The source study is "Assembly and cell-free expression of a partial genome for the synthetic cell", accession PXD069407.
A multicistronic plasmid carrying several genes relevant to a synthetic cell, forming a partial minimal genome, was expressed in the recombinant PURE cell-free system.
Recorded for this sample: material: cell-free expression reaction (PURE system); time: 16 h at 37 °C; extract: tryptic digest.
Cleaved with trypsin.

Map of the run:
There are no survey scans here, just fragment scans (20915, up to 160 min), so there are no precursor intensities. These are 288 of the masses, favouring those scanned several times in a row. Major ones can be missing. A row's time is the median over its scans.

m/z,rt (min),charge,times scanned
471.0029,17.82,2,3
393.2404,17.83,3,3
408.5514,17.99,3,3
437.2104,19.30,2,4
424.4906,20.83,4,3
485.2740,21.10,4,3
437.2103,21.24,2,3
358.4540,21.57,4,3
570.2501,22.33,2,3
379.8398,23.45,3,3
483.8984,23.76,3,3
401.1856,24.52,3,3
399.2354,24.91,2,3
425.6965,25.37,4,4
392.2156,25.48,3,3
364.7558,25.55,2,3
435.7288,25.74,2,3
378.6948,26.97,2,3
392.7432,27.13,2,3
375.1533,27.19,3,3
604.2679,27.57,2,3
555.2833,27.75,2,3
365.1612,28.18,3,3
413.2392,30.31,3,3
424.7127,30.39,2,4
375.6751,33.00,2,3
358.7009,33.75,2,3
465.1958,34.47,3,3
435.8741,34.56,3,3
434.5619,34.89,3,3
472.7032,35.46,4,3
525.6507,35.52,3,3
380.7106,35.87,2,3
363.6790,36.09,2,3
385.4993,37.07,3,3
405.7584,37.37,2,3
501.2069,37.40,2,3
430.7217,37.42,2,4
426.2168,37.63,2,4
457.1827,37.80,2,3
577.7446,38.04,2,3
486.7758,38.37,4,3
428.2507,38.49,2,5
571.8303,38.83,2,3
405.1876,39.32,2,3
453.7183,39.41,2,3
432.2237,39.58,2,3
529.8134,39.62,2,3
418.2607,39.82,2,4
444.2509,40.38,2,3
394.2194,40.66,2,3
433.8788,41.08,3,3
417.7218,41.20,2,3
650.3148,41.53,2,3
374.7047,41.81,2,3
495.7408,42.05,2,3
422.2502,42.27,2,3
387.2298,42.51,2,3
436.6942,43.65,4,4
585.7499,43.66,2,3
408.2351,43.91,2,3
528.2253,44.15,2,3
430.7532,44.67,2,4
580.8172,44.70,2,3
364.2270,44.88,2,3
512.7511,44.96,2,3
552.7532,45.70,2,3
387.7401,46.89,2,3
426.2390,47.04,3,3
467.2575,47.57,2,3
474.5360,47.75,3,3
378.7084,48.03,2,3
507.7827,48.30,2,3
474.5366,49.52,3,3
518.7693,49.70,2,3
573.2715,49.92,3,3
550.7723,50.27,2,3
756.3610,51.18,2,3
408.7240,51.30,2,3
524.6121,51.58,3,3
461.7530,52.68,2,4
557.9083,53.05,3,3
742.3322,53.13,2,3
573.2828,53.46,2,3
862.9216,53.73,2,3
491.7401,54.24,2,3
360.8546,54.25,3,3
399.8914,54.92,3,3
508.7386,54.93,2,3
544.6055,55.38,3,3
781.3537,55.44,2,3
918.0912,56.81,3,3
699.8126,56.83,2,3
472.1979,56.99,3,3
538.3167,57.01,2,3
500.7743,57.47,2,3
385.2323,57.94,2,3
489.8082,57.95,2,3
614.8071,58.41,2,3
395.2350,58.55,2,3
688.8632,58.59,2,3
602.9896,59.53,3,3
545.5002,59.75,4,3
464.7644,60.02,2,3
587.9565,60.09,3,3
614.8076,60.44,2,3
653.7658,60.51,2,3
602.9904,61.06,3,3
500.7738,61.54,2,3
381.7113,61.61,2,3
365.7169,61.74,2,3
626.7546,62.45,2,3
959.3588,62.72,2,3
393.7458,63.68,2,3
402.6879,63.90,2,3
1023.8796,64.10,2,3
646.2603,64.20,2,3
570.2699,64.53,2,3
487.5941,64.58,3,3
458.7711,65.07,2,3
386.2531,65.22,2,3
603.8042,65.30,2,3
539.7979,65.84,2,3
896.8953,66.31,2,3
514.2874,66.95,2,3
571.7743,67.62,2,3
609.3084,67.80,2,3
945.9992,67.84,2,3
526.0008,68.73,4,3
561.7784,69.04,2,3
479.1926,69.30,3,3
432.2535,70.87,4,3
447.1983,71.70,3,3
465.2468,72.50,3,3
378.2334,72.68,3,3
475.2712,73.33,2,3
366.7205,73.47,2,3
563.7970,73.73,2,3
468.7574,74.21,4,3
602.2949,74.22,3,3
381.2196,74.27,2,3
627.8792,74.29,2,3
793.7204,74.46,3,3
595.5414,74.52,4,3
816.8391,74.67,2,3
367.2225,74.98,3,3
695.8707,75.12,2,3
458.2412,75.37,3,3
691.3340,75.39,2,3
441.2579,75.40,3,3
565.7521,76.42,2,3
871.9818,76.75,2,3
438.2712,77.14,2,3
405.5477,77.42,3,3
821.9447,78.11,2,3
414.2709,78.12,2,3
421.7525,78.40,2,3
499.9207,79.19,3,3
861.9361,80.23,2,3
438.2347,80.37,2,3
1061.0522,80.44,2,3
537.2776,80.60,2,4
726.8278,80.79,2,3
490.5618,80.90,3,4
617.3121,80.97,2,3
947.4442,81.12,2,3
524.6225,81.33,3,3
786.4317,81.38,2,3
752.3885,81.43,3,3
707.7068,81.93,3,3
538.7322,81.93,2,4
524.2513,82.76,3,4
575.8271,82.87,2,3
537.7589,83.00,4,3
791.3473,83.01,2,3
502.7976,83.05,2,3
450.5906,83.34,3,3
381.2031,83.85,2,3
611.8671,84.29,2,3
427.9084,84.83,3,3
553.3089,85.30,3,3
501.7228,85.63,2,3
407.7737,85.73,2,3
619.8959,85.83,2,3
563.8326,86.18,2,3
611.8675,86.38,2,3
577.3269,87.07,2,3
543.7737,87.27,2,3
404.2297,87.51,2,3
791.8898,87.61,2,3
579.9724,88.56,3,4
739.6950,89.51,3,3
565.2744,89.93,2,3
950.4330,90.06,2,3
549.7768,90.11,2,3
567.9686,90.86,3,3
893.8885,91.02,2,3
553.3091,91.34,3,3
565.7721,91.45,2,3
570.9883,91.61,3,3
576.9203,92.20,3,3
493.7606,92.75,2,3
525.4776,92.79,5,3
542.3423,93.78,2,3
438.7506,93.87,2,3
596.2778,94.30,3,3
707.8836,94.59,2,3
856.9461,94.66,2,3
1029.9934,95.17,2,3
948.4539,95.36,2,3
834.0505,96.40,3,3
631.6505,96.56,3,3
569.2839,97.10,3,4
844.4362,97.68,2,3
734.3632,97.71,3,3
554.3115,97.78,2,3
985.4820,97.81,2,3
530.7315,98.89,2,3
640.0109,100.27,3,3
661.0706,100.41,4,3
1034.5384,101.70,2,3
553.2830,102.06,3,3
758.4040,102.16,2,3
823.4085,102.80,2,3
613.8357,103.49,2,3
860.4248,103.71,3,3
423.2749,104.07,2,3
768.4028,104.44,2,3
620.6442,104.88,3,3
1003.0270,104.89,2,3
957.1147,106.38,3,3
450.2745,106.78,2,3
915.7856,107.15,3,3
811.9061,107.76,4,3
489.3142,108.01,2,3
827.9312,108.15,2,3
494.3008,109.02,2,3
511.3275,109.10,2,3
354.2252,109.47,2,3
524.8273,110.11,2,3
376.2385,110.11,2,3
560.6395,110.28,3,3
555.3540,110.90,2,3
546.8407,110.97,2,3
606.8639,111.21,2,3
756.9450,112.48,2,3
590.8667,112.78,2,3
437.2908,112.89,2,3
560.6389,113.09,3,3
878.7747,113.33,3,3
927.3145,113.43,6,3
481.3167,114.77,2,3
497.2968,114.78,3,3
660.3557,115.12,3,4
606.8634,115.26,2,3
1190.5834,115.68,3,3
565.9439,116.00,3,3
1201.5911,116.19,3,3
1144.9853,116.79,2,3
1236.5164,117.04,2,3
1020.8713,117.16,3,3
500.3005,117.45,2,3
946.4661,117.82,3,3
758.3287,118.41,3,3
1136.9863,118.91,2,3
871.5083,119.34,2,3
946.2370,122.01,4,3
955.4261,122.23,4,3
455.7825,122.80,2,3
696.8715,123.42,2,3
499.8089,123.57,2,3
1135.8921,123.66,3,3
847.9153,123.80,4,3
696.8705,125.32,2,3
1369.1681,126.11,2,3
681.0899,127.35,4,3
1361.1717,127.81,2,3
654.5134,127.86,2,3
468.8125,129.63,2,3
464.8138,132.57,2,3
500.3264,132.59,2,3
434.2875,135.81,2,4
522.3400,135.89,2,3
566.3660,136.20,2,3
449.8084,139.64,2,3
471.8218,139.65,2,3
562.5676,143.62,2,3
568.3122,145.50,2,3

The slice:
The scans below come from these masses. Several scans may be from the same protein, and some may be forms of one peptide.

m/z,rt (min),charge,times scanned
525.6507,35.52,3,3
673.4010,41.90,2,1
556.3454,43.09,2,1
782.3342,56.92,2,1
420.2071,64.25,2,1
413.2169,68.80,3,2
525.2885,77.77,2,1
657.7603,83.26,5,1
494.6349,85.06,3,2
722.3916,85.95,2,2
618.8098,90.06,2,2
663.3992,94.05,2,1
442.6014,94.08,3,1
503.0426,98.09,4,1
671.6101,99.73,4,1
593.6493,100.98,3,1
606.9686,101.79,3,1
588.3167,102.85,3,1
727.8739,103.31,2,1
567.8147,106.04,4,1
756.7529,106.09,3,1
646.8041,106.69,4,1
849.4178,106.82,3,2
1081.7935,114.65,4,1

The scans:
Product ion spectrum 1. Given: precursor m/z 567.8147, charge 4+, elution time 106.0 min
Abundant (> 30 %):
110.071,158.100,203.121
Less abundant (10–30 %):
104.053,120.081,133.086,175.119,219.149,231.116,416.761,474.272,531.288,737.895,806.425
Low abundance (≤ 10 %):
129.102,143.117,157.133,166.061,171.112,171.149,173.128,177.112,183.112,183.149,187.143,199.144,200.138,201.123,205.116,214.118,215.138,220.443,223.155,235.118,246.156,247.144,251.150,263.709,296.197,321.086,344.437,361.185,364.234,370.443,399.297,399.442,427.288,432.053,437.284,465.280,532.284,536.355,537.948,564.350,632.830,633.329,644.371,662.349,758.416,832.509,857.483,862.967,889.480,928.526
Fragment ions:
175.119 → y(1) +R
832.509 → y(7)
416.761 → y(7)^2+
474.272 → y(8)^2+ +D
632.830 → y(11)^2+ +AMD
737.895 → y(13)^2+ +PI
806.425 → y(14)^2+ +H
537.948 → y(14)^3+
862.967 → y(15)^2+ +I
231.116 → b(2) +MV
203.121 → a(2)
143.117 → int GL-CO
171.112 → int GL
171.149 → int VV-CO
173.128 → int VT-CO
183.112 → int VT-H2O
187.143 → int TL-CO
199.144 → int VV
201.123 → int VT
215.138 → int TL
223.155 → int IH-CO
235.118 → int HP
251.150 → int IH
364.234 → int LIH
427.288 → int VTLI
465.280 → int TLIH
104.053 → imm. M
110.071 → imm. H
120.081 → imm. F
633.329 → y(11)^2+ M+1
Suggested sequence: MVVTLIHPIAMDDGLRFAIR
P(correct): 0.90
Looks chimeric with: FVESVDVAVNLGIDAR, charge 3, m/z 568.64; its peaks: y(2) 246.156, b(2) 247.144, y(3) 361.185, y(5) 531.288, y(6) 644.371, y(7) 758.416, y(8) 857.483, y(9) 928.526

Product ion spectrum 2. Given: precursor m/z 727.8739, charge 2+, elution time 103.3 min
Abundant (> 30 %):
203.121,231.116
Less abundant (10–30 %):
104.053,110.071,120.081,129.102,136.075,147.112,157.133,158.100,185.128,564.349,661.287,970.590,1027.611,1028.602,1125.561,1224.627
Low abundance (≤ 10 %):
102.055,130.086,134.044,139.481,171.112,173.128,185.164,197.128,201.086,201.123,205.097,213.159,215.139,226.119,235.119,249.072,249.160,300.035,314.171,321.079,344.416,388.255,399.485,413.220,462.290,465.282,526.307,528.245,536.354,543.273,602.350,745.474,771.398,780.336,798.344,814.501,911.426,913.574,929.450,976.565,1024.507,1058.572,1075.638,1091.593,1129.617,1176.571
Fragment ions:
134.044 → y(1) +D
249.072 → y(2) +D
661.287 → y(6)
798.344 → y(7) +H
911.426 → y(8) +I
1024.507 → y(9) +L
1125.561 → y(10) +T
1224.627 → y(11) +V
231.116 → b(2) +MV
1075.638 → b(10)
780.336 → y(7)-H2O
413.220 → b(4)-H2O
526.307 → b(5)-H2O
203.121 → a(2)
157.133 → int IA-CO
173.128 → int VT-CO
185.128 → int IA
197.128 → int TL-H2O
201.123 → int VT
215.139 → int TL
235.119 → int HP
465.282 → int TLIH
528.245 → int PIAMD
104.053 → imm. M
110.071 → imm. H
Suggested sequence: MVVTLIHPIAMDD
P(correct): 0.99

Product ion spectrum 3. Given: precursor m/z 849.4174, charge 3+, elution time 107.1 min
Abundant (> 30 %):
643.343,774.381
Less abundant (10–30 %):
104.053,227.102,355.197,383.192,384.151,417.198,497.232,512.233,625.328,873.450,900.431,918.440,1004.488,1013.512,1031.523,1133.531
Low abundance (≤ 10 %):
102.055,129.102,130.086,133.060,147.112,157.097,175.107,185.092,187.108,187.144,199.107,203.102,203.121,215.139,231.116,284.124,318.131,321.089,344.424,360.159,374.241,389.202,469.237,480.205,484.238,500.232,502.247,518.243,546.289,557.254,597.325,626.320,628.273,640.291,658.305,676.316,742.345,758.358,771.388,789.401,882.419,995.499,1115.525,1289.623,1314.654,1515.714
Fragment ions:
147.112 → y(1) +K
374.241 → y(3) +NI
546.289 → y(5) +GD
643.343 → y(6) +P
774.381 → y(7) +M
873.450 → y(8) +V
1004.488 → y(9) +M
1133.531 → y(10) +E
1289.623 → y(12) +GV
1515.714 → y(14) +PE
758.358 → y(14)^2+
203.102 → b(2) +TT
318.131 → b(3) +D
417.198 → b(4) +V
518.243 → b(5) +T
676.316 → b(7) +GT
789.401 → b(8) +I
918.440 → b(9) +E
1031.523 → b(10) +L
1314.654 → b(13) +PEG
129.102 → y(1)-H2O
130.086 → y(1)-NH3
625.328 → y(6)-H2O
626.320 → y(6)-NH3
1115.525 → y(10)-H2O
185.092 → b(2)-H2O
500.232 → b(5)-H2O
557.254 → b(6)-H2O
658.305 → b(7)-H2O
771.388 → b(8)-H2O
900.431 → b(9)-H2O
1013.512 → b(10)-H2O
175.107 → a(2)
389.202 → a(4)
157.097 → int GV
187.144 → int TI-CO
199.107 → int PE-CO
203.121 → int MV-CO
215.139 → int TI
227.102 → int PE
231.116 → int MV
284.124 → int PEG
360.159 → int VEM
383.192 → int PEGV
384.151 → int PGDN
497.232 → int PGDNI
512.233 → int PEGVE
102.055 → imm. E
104.053 → imm. M
Suggested sequence: TTDVTGTIELPEGVEMVMPGDNIK
P(correct): 0.99

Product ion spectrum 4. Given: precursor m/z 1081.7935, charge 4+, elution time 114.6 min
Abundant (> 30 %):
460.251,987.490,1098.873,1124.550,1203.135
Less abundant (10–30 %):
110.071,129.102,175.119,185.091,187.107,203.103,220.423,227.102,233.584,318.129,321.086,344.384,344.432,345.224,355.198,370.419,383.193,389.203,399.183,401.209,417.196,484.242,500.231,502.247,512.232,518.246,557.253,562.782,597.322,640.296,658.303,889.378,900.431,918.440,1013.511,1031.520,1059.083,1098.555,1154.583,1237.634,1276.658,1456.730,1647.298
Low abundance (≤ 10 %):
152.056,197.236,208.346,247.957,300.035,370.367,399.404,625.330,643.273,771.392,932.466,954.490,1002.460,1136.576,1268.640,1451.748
Against scan 3, the neutral mass is about 1777.91 Da heavier. Shared peaks include scan 3's b(2), b(3), b(4), b(5), b(9) and b(10).
Fragment ions:
175.119 → y(1) +R
345.224 → y(3) +GL
460.251 → y(4) +D
987.490 → y(9)
1124.550 → y(10) +H
562.782 → y(10)^2+
1237.634 → y(11) +I
1451.748 → y(13) +TL
1203.135 → y(22)^2+
1276.658 → y(23)^2+ +M[Oxidation]
1098.555 → y(30)^3+
203.103 → b(2) +TT
318.129 → b(3) +D
417.196 → b(4) +V
518.246 → b(5) +T
918.440 → b(9)
1031.520 → b(10) +L
185.091 → b(2)-H2O
399.183 → b(4)-H2O
500.231 → b(5)-H2O
557.253 → b(6)-H2O
658.303 → b(7)-H2O
771.392 → b(8)-H2O
900.431 → b(9)-H2O
1013.511 → b(10)-H2O
389.203 → a(4)
227.102 → int PE
383.193 → int PEGV
512.232 → int PEGVE
625.330 → int PGDNIK
643.273 → int PEGVEM
110.071 → imm. H
Suggested sequence: TTDVTGTIELPEGVEMVM[Oxidation]PGDNIKMVVTLIHPIAMDDGLR
P(correct): 0.65
Alternative assignments: TTDVTGTIELPEGVEM[Oxidation]VMPGDNIKMVVTLIHPIAMDDGLR (prob. 0.20)
Positional isomers that this scan does not fully resolve.

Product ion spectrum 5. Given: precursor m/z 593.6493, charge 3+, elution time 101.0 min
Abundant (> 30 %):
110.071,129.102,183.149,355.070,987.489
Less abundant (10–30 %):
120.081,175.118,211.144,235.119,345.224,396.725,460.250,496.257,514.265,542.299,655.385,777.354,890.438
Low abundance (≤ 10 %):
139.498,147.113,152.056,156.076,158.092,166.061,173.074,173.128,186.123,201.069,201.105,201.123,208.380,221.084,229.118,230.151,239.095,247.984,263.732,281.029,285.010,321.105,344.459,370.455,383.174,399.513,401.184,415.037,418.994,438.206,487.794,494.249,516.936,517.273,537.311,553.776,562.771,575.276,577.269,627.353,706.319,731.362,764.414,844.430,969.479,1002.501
Fragment ions:
175.118 → y(1) +R
345.224 → y(3) +GL
460.250 → y(4) +D
575.276 → y(5) +D
706.319 → y(6) +M
777.354 → y(7) +A
890.438 → y(8) +I
987.489 → y(9) +P
494.249 → y(9)^2+
542.299 → b(5)
655.385 → b(6) +I
396.725 → b(7)^2+ +H
537.311 → b(10)^2+ +PIA
158.092 → y(1)-NH3
969.479 → y(9)-H2O
553.776 → y(10)-H2O^2+
183.149 → int PI-CO
211.144 → int PI
235.119 → int HP
110.071 → imm. H
Suggested sequence: M[Oxidation]VVT[Dehydrated]LIHPIAMDDGLR
P(correct): 0.80

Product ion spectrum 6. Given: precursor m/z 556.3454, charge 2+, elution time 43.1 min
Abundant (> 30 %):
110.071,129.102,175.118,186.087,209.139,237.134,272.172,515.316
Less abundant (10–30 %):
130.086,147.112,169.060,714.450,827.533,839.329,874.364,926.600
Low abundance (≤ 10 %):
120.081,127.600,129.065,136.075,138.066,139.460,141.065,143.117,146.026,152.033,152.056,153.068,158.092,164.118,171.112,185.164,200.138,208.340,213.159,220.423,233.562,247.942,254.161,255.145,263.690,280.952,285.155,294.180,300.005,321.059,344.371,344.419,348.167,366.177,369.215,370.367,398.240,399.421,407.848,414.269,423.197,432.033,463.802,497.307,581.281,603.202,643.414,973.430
Fragment ions:
147.112 → y(1) +K
515.316 → y(5)
643.414 → y(6) +K
714.450 → y(7) +A
827.533 → y(8) +L
414.269 → y(8)^2+
926.600 → y(9) +V
463.802 → y(9)^2+
186.087 → b(2) +GQ
285.155 → b(3) +V
398.240 → b(4) +L
129.102 → y(1)-H2O
130.086 → y(1)-NH3
497.307 → y(5)-H2O
169.060 → b(2)-NH3
158.092 → a(2)
369.215 → int PGTI
Suggested sequence: GQVLAKPGTIK
P(correct): 0.99

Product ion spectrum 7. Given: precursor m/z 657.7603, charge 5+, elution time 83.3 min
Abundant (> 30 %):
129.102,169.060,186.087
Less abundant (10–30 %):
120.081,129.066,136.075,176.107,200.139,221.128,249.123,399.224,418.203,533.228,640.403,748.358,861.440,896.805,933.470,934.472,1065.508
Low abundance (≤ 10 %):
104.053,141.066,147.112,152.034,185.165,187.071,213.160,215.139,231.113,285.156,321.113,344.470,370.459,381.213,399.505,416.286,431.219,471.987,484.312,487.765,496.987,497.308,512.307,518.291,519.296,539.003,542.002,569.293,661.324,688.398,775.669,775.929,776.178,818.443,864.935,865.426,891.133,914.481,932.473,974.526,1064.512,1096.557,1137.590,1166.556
Fragment ions:
418.203 → y(4)
533.228 → y(5) +D
661.324 → y(6) +K
748.358 → y(7) +S
861.440 → y(8) +L
431.219 → y(8)^2+
974.526 → y(9) +I
487.765 → y(9)^2+
1137.590 → y(10) +Y
569.293 → y(10)^2+
864.935 → y(15)^2+
1096.557 → y(19)^2+
896.805 → y(24)^3+
186.087 → b(2) +GQ
285.156 → b(3) +V
169.060 → b(2)-NH3
381.213 → b(4)-NH3
185.165 → int VL-CO
187.071 → int EG
200.139 → int AK
213.160 → int VL
215.139 → int TI
497.308 → int PGTIK
120.081 → imm. F
136.075 → imm. Y
Suggested sequence: GQVLAKPGTIKPHTKFESEVYILSKDEGGR
P(correct): 0.90

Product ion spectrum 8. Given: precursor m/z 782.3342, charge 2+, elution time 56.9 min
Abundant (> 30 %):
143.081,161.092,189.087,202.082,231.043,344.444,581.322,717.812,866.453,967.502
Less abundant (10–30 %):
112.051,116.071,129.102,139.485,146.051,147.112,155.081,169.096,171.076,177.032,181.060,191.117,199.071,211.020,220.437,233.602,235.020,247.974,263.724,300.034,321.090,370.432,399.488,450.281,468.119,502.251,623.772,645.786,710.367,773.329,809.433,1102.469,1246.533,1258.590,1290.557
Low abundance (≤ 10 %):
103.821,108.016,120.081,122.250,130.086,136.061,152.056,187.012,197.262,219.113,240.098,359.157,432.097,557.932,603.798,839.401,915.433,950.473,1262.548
Fragment ions:
147.112 → y(1) +K
450.281 → y(3) +FR
581.322 → y(4) +M
710.367 → y(5) +E
809.433 → y(6) +V
866.453 → y(7) +G
967.502 → y(8) +T
189.087 → b(2) +ST
129.102 → y(1)-H2O
130.086 → y(1)-NH3
950.473 → y(8)-NH3
171.076 → b(2)-H2O
161.092 → a(2)
773.329 → precursor-H2O^2+
120.081 → imm. F
Suggested sequence: STC[Glutathione]TGVEMFRK
P(correct): 0.90

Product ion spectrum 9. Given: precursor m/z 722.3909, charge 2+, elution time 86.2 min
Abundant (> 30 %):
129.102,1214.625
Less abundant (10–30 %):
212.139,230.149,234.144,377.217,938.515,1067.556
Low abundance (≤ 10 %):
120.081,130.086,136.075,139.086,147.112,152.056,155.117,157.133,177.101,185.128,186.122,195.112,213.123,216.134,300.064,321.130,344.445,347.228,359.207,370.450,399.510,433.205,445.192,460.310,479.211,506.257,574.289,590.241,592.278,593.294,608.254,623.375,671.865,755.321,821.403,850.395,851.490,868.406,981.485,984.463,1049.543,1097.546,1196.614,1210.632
Fragment ions:
147.112 → y(1) +K
234.144 → y(2) +S
347.228 → y(3) +L
460.310 → y(4) +I
623.375 → y(5) +Y
851.490 → y(7) +EV
938.515 → y(8) +S
1067.556 → y(9) +E
1214.625 → y(10) +F
671.865 → y(11)^2+ +K
230.149 → b(2) +TK
377.217 → b(3) +F
506.257 → b(4) +E
593.294 → b(5) +S
821.403 → b(7) +EV
984.463 → b(8) +Y
1097.546 → b(9) +I
1210.632 → b(10) +L
129.102 → y(1)-H2O
130.086 → y(1)-NH3
216.134 → y(2)-H2O
1049.543 → y(9)-H2O
1196.614 → y(10)-H2O
212.139 → b(2)-H2O
213.123 → b(2)-NH3
359.207 → b(3)-H2O
445.192 → int ESEV
479.211 → int SEVY
120.081 → imm. F
136.075 → imm. Y
Suggested sequence: TKFESEVYILSK
P(correct): 0.99

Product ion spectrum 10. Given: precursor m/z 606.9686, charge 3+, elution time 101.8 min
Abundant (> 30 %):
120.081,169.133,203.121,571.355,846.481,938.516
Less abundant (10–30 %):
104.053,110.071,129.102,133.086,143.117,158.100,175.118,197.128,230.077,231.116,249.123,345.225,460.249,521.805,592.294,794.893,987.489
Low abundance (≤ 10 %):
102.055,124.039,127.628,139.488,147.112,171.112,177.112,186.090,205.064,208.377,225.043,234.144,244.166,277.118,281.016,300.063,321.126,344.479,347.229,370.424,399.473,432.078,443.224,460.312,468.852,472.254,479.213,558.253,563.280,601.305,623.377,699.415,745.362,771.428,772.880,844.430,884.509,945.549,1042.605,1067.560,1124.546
Fragment ions: no ion series assigned
Suggested sequence: unassigned

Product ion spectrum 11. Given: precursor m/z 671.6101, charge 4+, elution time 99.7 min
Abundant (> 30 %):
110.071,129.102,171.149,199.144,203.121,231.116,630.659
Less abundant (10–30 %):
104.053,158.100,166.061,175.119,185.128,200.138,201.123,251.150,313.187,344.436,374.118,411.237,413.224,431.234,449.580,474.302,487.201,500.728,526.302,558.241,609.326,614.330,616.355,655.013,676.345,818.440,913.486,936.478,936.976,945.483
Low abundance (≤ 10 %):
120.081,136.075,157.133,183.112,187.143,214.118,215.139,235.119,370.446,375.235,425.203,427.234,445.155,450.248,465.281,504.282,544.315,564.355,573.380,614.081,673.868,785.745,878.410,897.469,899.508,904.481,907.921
Compared with scan 1, this peptide measures about 415.18 Da heavier. Shared peaks include scan 1's b(2) and y(1). Shifted by that mass, divided by the ion's charge: that scan's y(13)^2+ to 945.483 (y(17)^2+ here), y(14)^3+ to 676.345 (y(18)^3+ here).
Fragment ions:
175.119 → y(1) +R
616.355 → y(11)^2+
411.237 → y(11)^3+
673.868 → y(12)^2+ +D
449.580 → y(12)^3+
945.483 → y(17)^2+
630.659 → y(17)^3+
676.345 → y(18)^3+ +H
818.440 → y(22)^3+
614.081 → y(22)^4+
231.116 → b(2) +MV
431.234 → b(4) +VT
544.315 → b(5) +L
913.486 → y(17)-CH4SO^2+
936.478 → y(17)-H2O^2+
936.976 → y(17)-NH3^2+
413.224 → b(4)-H2O
526.302 → b(5)-H2O
203.121 → a(2)
157.133 → int IA-CO
171.149 → int VV-CO
183.112 → int VT-H2O
185.128 → int IA
187.143 → int TL-CO
199.144 → int VV
201.123 → int VT
215.139 → int TL
235.119 → int HP
251.150 → int IH
465.281 → int TLIH
104.053 → imm. M
110.071 → imm. H
120.081 → imm. F
614.330 → y(22)^4+ M+1
Suggested sequence: MVVTLIHPIAM[Oxidation]DDGLRFAIREGGR
P(correct): 0.90

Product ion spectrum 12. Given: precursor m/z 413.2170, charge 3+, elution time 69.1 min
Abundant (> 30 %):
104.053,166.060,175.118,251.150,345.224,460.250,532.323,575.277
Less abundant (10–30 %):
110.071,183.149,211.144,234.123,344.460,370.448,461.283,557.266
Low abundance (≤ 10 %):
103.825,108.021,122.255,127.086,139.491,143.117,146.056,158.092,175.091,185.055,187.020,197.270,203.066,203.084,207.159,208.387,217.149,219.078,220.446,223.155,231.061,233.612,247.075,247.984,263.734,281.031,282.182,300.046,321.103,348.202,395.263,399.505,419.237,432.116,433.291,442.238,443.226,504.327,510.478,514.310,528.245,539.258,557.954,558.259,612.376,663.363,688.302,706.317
Fragment ions:
175.118 → y(1) +R
345.224 → y(3) +GL
460.250 → y(4) +D
575.277 → y(5) +D
706.317 → y(6) +M
251.150 → b(2) +IH
348.202 → b(3) +P
461.283 → b(4) +I
532.323 → b(5) +A
663.363 → b(6) +M
158.092 → y(1)-NH3
442.238 → y(4)-H2O
443.226 → y(4)-NH3
557.266 → y(5)-H2O
688.302 → y(6)-H2O
514.310 → b(5)-H2O
223.155 → a(2)
433.291 → a(4)
504.327 → a(5)
175.091 → int AM-CO
183.149 → int PI-CO
203.066 → int DD-CO
203.084 → int AM
211.144 → int PI
219.078 → int MD-CO
231.061 → int DD
247.075 → int MD
282.182 → int PIA
419.237 → int HPIA
528.245 → int PIAMD
104.053 → imm. M
110.071 → imm. H
Suggested sequence: IHPIAMDDGLR
P(correct): 0.99

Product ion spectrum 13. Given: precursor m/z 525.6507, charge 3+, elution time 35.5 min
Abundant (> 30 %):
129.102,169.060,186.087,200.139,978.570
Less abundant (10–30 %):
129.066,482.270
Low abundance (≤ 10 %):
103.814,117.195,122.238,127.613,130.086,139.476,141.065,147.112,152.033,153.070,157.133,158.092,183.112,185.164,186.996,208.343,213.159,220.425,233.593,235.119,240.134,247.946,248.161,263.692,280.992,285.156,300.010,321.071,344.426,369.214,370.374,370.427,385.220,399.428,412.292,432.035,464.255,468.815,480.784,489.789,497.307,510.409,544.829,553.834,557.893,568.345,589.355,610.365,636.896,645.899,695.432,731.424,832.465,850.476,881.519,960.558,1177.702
Compared with scan 6, this peptide measures about 463.25 Da heavier. Shared peaks include scan 6's b(2), b(3) and y(1). Moved by the same mass, divided by the ion's charge: scan 6's y(5) to 978.570 (y(9) here), y(7) to 1177.702 (y(11) here), y(8)^2+ to 645.899 (y(12)^2+ here), y(9)^2+ to 695.432 (y(13)^2+ here).
Fragment ions:
147.112 → y(1) +K
248.161 → y(2) +T
385.220 → y(3) +H
482.270 → y(4) +P
610.365 → y(5) +K
881.519 → y(8) +GTI
978.570 → y(9) +P
489.789 → y(9)^2+
553.834 → y(10)^2+ +K
1177.702 → y(11) +A
589.355 → y(11)^2+
645.899 → y(12)^2+ +L
695.432 → y(13)^2+ +V
186.087 → b(2) +GQ
285.156 → b(3) +V
129.102 → y(1)-H2O
130.086 → y(1)-NH3
960.558 → y(9)-H2O
480.784 → y(9)-H2O^2+
544.829 → y(10)-H2O^2+
636.896 → y(12)-H2O^2+
169.060 → b(2)-NH3
158.092 → a(2)
185.164 → int VL-CO
200.139 → int AK
213.159 → int VL
235.119 → int PH
369.214 → int PGTI
412.292 → int VLAK
497.307 → int PGTIK
Suggested sequence: GQVLAKPGTIKPHTK
P(correct): 0.99

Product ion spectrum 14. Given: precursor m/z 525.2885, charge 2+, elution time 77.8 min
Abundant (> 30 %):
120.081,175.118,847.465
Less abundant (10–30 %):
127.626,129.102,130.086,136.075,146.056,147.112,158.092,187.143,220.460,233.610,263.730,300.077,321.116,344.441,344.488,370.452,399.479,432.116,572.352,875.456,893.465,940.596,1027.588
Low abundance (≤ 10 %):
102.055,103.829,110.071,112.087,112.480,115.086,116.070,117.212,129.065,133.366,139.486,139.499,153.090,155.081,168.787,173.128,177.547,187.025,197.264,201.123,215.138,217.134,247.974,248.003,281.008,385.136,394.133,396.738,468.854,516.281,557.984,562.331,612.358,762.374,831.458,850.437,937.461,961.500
Fragment ions:
175.118 → y(1) +R
129.065 → b(2) +AG
394.133 → b(4) +E[Cation:Na]N
762.374 → b(8)
875.456 → b(9) +L
158.092 → y(1)-NH3
961.500 → y(9)-NH3
847.465 → a(9)
516.281 → precursor-H2O^2+
112.087 → imm. R-NH3
Suggested sequence: AGENVGVLLR plus a sodium ion in place of a proton (+21.982 Da), site not determined
P(correct): 0.25

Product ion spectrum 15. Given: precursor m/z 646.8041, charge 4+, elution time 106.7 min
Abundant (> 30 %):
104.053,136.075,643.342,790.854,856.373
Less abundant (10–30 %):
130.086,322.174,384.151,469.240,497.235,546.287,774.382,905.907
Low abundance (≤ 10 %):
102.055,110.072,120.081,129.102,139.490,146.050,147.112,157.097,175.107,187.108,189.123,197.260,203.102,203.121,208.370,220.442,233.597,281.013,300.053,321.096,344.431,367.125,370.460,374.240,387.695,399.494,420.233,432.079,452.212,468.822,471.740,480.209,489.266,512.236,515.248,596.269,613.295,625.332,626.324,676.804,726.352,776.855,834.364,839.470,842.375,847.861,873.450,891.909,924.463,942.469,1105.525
Fragment ions:
147.112 → y(1) +K
374.240 → y(3) +NI
489.266 → y(4) +D
546.287 → y(5) +G
643.342 → y(6) +P
322.174 → y(6)^2+
774.382 → y(7) +M
387.695 → y(7)^2+
873.450 → y(8) +V
203.102 → b(2) +TT
129.102 → y(1)-H2O
130.086 → y(1)-NH3
625.332 → y(6)-H2O
175.107 → a(2)
157.097 → int GV
384.151 → int PGDN
497.235 → int PGDNI
512.236 → int PEGVE
102.055 → imm. E
104.053 → imm. M
Suggested sequence: TTDVTGTIELPEGVEMVMPGDNIK plus a potassium ion in place of a proton (+37.956 Da), site not determined
P(correct): 0.40

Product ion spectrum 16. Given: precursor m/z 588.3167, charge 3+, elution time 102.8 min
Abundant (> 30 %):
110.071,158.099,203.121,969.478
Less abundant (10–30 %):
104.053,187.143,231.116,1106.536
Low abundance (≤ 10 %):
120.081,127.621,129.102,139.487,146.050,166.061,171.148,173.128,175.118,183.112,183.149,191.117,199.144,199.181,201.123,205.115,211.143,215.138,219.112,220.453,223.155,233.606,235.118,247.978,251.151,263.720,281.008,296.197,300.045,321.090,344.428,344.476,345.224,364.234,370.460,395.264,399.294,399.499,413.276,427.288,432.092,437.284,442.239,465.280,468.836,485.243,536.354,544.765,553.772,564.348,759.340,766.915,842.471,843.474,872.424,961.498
Compared with scan 2, this peptide measures about 308.20 Da heavier. The peaks in common include that scan's b(2). Shifted by that mass: scan 2's y(1) to 442.239 (y(4) here), y(6) to 969.478 (y(9) here), y(7) to 1106.536 (y(10) here).
Fragment ions:
175.118 → y(1) +R
345.224 → y(3) +GL
442.239 → y(4) +D[Dehydrated]
759.340 → y(7) +AMD
872.424 → y(8) +I
969.478 → y(9) +P
485.243 → y(9)^2+
1106.536 → y(10) +H
553.772 → y(10)^2+
766.915 → y(14)^2+
231.116 → b(2) +MV
544.765 → y(10)-H2O^2+
203.121 → a(2)
171.148 → int VV-CO
173.128 → int VT-CO
183.112 → int VT-H2O
183.149 → int PI-CO
187.143 → int TL-CO
199.144 → int VV
201.123 → int VT
211.143 → int PI
215.138 → int TL
223.155 → int IH-CO
235.118 → int HP
251.151 → int IH
364.234 → int LIH
413.276 → int VVTL
427.288 → int VTLI
465.280 → int TLIH
104.053 → imm. M
110.071 → imm. H
Suggested sequence: MVVTLIHPIAMDD[Dehydrated]GLR
P(correct): 0.70
Alternative assignments: MVVTLIHPIAMD[Dehydrated]DGLR (prob. 0.15)
Positional isomers that this scan does not fully resolve.

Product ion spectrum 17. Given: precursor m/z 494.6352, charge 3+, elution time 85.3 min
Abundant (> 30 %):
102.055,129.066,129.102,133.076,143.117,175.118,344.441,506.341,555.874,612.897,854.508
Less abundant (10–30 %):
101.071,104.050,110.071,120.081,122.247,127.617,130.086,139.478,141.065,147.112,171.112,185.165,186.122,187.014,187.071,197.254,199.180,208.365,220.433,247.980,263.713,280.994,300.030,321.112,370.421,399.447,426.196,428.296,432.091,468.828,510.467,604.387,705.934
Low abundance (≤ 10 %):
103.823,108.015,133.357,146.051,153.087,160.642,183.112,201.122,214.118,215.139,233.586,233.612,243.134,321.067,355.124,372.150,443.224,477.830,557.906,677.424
Fragment ions:
175.118 → y(1) +R
428.296 → y(7)^2+
477.830 → y(8)^2+ +V
506.341 → y(9)^2+ +G
555.874 → y(10)^2+ +V
612.897 → y(11)^2+ +N
677.424 → y(12)^2+ +E
705.934 → y(13)^2+ +G
129.066 → b(2) +AG
372.150 → b(4) +EN
604.387 → y(11)-NH3^2+
355.124 → b(4)-NH3
101.071 → a(2)
102.055 → imm. E
Suggested sequence: AGENVGVLLRGIKR
P(correct): 0.99

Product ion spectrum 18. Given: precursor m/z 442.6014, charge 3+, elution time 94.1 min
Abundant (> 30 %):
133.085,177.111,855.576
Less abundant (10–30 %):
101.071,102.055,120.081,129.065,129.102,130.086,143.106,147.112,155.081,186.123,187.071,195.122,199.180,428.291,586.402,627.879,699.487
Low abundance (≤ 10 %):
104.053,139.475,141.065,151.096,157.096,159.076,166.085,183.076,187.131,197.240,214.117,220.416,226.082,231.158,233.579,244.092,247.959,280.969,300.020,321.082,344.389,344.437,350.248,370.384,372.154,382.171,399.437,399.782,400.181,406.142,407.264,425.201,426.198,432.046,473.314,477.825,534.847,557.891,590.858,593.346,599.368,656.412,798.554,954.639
Against scan 17, the neutral mass is about 156.10 Da lighter. The peaks in common include scan 17's b(2) and b(4). Moved by the same mass, divided by the ion's charge: scan 17's y(7)^2+ to 350.248 (y(6)^2+ here), y(8)^2+ to 399.782 (y(7)^2+ here), y(9)^2+ to 428.291 (y(8)^2+ here), y(10)^2+ to 477.825 (y(9)^2+ here), y(11)^2+ to 534.847 (y(10)^2+ here).
Fragment ions:
147.112 → y(1) +K
473.314 → y(4) +RGI
586.402 → y(5) +L
699.487 → y(6) +L
350.248 → y(6)^2+
798.554 → y(7) +V
399.782 → y(7)^2+
855.576 → y(8) +G
428.291 → y(8)^2+
954.639 → y(9) +V
477.825 → y(9)^2+
534.847 → y(10)^2+ +N
599.368 → y(11)^2+ +E
627.879 → y(12)^2+ +G
129.065 → b(2) +AG
372.154 → b(4) +EN
129.102 → y(1)-H2O
130.086 → y(1)-NH3
590.858 → y(11)-NH3^2+
101.071 → a(2)
400.181 → int GENV
102.055 → imm. E
Suggested sequence: AGENVGVLLRGIK
P(correct): 0.99

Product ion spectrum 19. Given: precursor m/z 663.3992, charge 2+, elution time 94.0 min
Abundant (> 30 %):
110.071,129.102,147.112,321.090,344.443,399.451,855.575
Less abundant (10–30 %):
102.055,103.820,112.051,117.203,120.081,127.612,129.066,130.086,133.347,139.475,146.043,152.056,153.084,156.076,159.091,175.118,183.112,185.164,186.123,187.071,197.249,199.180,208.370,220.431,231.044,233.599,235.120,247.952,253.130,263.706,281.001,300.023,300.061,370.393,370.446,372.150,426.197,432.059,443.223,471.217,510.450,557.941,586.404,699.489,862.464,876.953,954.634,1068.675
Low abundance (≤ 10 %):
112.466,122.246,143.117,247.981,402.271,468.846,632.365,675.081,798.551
Same neutral mass as scan 18, in a different charge state and at about the same time. The peaks in common include that scan's b(2), b(4), y(1), y(5), y(6), y(7), y(8) and y(9).
Fragment ions:
147.112 → y(1) +K
586.404 → y(5)
699.489 → y(6) +L
798.551 → y(7) +V
855.575 → y(8) +G
954.634 → y(9) +V
1068.675 → y(10) +N
129.066 → b(2) +AG
372.150 → b(4) +EN
471.217 → b(5) +V
129.102 → y(1)-H2O
130.086 → y(1)-NH3
443.223 → a(5)
102.055 → imm. E
Suggested sequence: AGENVGVLLRGIK
P(correct): 0.99

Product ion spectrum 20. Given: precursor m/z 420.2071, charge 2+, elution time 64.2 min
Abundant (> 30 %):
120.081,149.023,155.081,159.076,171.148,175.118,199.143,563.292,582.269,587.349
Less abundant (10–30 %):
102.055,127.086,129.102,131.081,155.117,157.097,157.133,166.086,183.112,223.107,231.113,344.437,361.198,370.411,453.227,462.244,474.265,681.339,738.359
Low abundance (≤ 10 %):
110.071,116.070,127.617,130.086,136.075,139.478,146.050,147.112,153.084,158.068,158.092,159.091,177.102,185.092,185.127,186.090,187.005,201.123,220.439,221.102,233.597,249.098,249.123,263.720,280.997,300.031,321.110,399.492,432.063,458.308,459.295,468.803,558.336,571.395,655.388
Fragment ions:
175.118 → y(1) +R
453.227 → y(3) +MF
582.269 → y(4) +E
681.339 → y(5) +V
738.359 → y(6) +G
159.076 → b(2) +TG
158.092 → y(1)-NH3
131.081 → a(2)
102.055 → imm. E
120.081 → imm. F
Suggested sequence: TGVEMFR
P(correct): 0.99

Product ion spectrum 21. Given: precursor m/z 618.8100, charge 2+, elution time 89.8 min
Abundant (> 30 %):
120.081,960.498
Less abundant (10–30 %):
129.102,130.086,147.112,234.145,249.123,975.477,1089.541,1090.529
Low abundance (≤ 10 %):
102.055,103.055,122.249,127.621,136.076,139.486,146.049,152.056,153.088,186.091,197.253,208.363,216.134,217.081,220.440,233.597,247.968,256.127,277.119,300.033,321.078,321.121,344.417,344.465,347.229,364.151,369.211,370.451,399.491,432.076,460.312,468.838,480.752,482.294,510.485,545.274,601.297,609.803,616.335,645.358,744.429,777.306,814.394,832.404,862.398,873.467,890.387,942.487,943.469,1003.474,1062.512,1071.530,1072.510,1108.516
Fragment ions: no ion series assigned
Suggested sequence: unassigned

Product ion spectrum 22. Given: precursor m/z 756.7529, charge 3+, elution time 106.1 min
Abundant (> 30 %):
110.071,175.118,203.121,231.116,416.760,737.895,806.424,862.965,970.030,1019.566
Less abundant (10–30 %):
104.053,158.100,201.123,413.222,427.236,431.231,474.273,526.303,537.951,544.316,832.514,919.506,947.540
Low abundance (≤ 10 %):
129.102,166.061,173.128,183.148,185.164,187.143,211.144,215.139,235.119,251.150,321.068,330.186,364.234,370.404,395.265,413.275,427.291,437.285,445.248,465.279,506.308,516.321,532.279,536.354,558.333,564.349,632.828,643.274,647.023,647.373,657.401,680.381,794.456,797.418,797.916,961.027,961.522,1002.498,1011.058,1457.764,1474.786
Same neutral mass as scan 1, at another charge and at about the same time. The peaks in common include scan 1's y(1), y(7), y(7)^2+, y(8)^2+, y(11)^2+, y(13)^2+, y(14)^2+ and y(15)^2+.
Fragment ions:
175.118 → y(1) +R
506.308 → y(4) +FAI
832.514 → y(7) +GLR
416.760 → y(7)^2+
947.540 → y(8) +D
474.273 → y(8)^2+
632.828 → y(11)^2+ +AMD
1474.786 → y(13) +PI
737.895 → y(13)^2+
806.424 → y(14)^2+ +H
862.965 → y(15)^2+ +I
919.506 → y(16)^2+ +L
970.030 → y(17)^2+ +T
647.023 → y(17)^3+
1019.566 → y(18)^2+ +V
231.116 → b(2) +MV
330.186 → b(3) +V
431.231 → b(4) +T
544.316 → b(5) +L
657.401 → b(6) +I
794.456 → b(7) +H
1457.764 → y(13)-NH3
797.418 → y(14)-H2O^2+
797.916 → y(14)-NH3^2+
961.027 → y(17)-H2O^2+
961.522 → y(17)-NH3^2+
1011.058 → y(18)-NH3^2+
413.222 → b(4)-H2O
526.303 → b(5)-H2O
203.121 → a(2)
516.321 → a(5)
173.128 → int VT-CO
183.148 → int PI-CO
187.143 → int TL-CO
201.123 → int VT
211.144 → int PI
215.139 → int TL
235.119 → int HP
251.150 → int IH
364.234 → int LIH
413.275 → int VVTL
427.291 → int VTLI
465.279 → int TLIH
643.274 → int PIAMDD
104.053 → imm. M
110.071 → imm. H
Suggested sequence: MVVTLIHPIAMDDGLRFAIR
P(correct): 0.99

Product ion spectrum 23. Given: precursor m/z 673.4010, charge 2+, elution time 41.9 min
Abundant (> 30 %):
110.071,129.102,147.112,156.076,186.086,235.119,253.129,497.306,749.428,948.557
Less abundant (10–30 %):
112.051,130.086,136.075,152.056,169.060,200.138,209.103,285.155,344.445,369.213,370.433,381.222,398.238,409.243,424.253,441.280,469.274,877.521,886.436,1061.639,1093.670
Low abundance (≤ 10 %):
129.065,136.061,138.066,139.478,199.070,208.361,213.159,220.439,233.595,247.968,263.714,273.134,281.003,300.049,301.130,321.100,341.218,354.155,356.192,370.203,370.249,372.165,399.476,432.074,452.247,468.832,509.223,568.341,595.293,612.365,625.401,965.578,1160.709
Against scan 13, the neutral mass is about 229.14 Da lighter. The peaks in common include scan 13's b(2) and b(3). Moved by the same mass: scan 13's y(3) to 156.076 (y(1) here), y(4) to 253.129 (y(2) here), y(5) to 381.222 (y(3) here), y(9) to 749.428 (y(7) here), y(11) to 948.557 (y(9) here).
Fragment ions:
156.076 → y(1) +H
253.129 → y(2) +P
381.222 → y(3) +K
749.428 → y(7)
877.521 → y(8) +K
948.557 → y(9) +A
1061.639 → y(10) +L
1160.709 → y(11) +V
186.086 → b(2) +GQ
285.155 → b(3) +V
398.238 → b(4) +L
469.274 → b(5) +A
965.578 → b(10)
1093.670 → b(11) +K
138.066 → y(1)-H2O
235.119 → y(2)-H2O
169.060 → b(2)-NH3
452.247 → b(5)-NH3
441.280 → a(5)
200.138 → int AK
213.159 → int VL
341.218 → int QVL
369.213 → int PGTI
497.306 → int PGTIK
110.071 → imm. H
Suggested sequence: GQVLAKPGTIKPH
P(correct): 0.99

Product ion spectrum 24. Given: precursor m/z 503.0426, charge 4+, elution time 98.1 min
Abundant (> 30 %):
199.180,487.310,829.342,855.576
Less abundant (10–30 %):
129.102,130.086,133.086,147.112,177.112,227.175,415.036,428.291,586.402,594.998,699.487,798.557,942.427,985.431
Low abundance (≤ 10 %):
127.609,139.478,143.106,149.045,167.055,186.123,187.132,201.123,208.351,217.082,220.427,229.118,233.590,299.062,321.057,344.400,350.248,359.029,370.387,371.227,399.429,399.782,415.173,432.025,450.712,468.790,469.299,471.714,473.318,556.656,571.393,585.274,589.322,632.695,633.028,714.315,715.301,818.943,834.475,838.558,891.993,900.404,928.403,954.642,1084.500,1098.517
Relative to scan 19, the neutral mass is about 683.36 Da heavier. The peaks in common include scan 19's y(1), y(5), y(6), y(7), y(8) and y(9).
Fragment ions:
147.112 → y(1) +K
473.318 → y(4) +RGI
586.402 → y(5) +L
699.487 → y(6) +L
350.248 → y(6)^2+
798.557 → y(7) +V
399.782 → y(7)^2+
855.576 → y(8) +G
428.291 → y(8)^2+
954.642 → y(9) +V
834.475 → y(16)^2+
556.656 → y(16)^3+
891.993 → y(17)^2+ +D
594.998 → y(17)^3+
632.695 → y(18)^3+ +L
227.175 → b(2) +LL
129.102 → y(1)-H2O
130.086 → y(1)-NH3
838.558 → y(8)-NH3
199.180 → a(2)
201.123 → int LD-CO
229.118 → int LD
633.028 → y(18)^3+ M+1
Suggested sequence: LLDEGRAGENVGVLLRGIK
P(correct): 0.99

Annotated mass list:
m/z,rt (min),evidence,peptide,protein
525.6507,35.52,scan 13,GQVLAKPGTIKPHTK,tufA
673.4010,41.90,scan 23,GQVLAKPGTIKPH,tufA
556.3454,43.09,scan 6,GQVLAKPGTIK,tufA
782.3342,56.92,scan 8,STC[Glutathione]TGVEMFRK,tufA
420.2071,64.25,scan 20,TGVEMFR,tufA
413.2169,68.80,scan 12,IHPIAMDDGLR,tufA
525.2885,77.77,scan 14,"AGENVGVLLR and a sodium ion in place of a proton (+21.982 Da), position not fixed by the fragments (only a guess)","tufA, if the peptide is right"
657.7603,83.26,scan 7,GQVLAKPGTIKPHTKFESEVYILSKDEGGR,tufA
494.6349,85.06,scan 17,AGENVGVLLRGIKR,tufA
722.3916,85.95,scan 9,TKFESEVYILSK,tufA
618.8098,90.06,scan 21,no label,-
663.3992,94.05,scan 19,AGENVGVLLRGIK,tufA
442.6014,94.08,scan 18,AGENVGVLLRGIK,tufA
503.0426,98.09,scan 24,LLDEGRAGENVGVLLRGIK,tufA
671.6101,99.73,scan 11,MVVTLIHPIAM[Oxidation]DDGLRFAIREGGR,tufA
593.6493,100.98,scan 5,M[Oxidation]VVT[Dehydrated]LIHPIAMDDGLR (uncertain),"tufA, if the peptide is right"
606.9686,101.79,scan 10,no label,-
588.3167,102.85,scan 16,MVVTLIHPIAMDD[Dehydrated]GLR (site uncertain),tufA
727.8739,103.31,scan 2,MVVTLIHPIAMDD,tufA
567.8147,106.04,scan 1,MVVTLIHPIAMDDGLRFAIR,tufA
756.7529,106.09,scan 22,MVVTLIHPIAMDDGLRFAIR,tufA
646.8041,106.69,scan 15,TTDVTGTIELPEGVEMVMPGDNIK + a potassium ion in place of a proton (+37.956 Da) (site open) (only a guess),"tufA, if the peptide is right"
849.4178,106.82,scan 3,TTDVTGTIELPEGVEMVMPGDNIK,tufA
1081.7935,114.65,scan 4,TTDVTGTIELPEGVEMVM[Oxidation]PGDNIKMVVTLIHPIAMDDGLR (site uncertain),tufA

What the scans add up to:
- Scans 1, 2, 3, 4, 6, 7, 8, 9, 11, 12, 13, 16, 17, 18, 19, 20, 22, 23 and 24: 17 peptides of Elongation factor Tu 1 (tufA, P0CE47, Escherichia coli). These scans cover residues 254-284, 290-319 and 335-382 of its 394 residues. Scans 5, 14 and 15 may belong here too.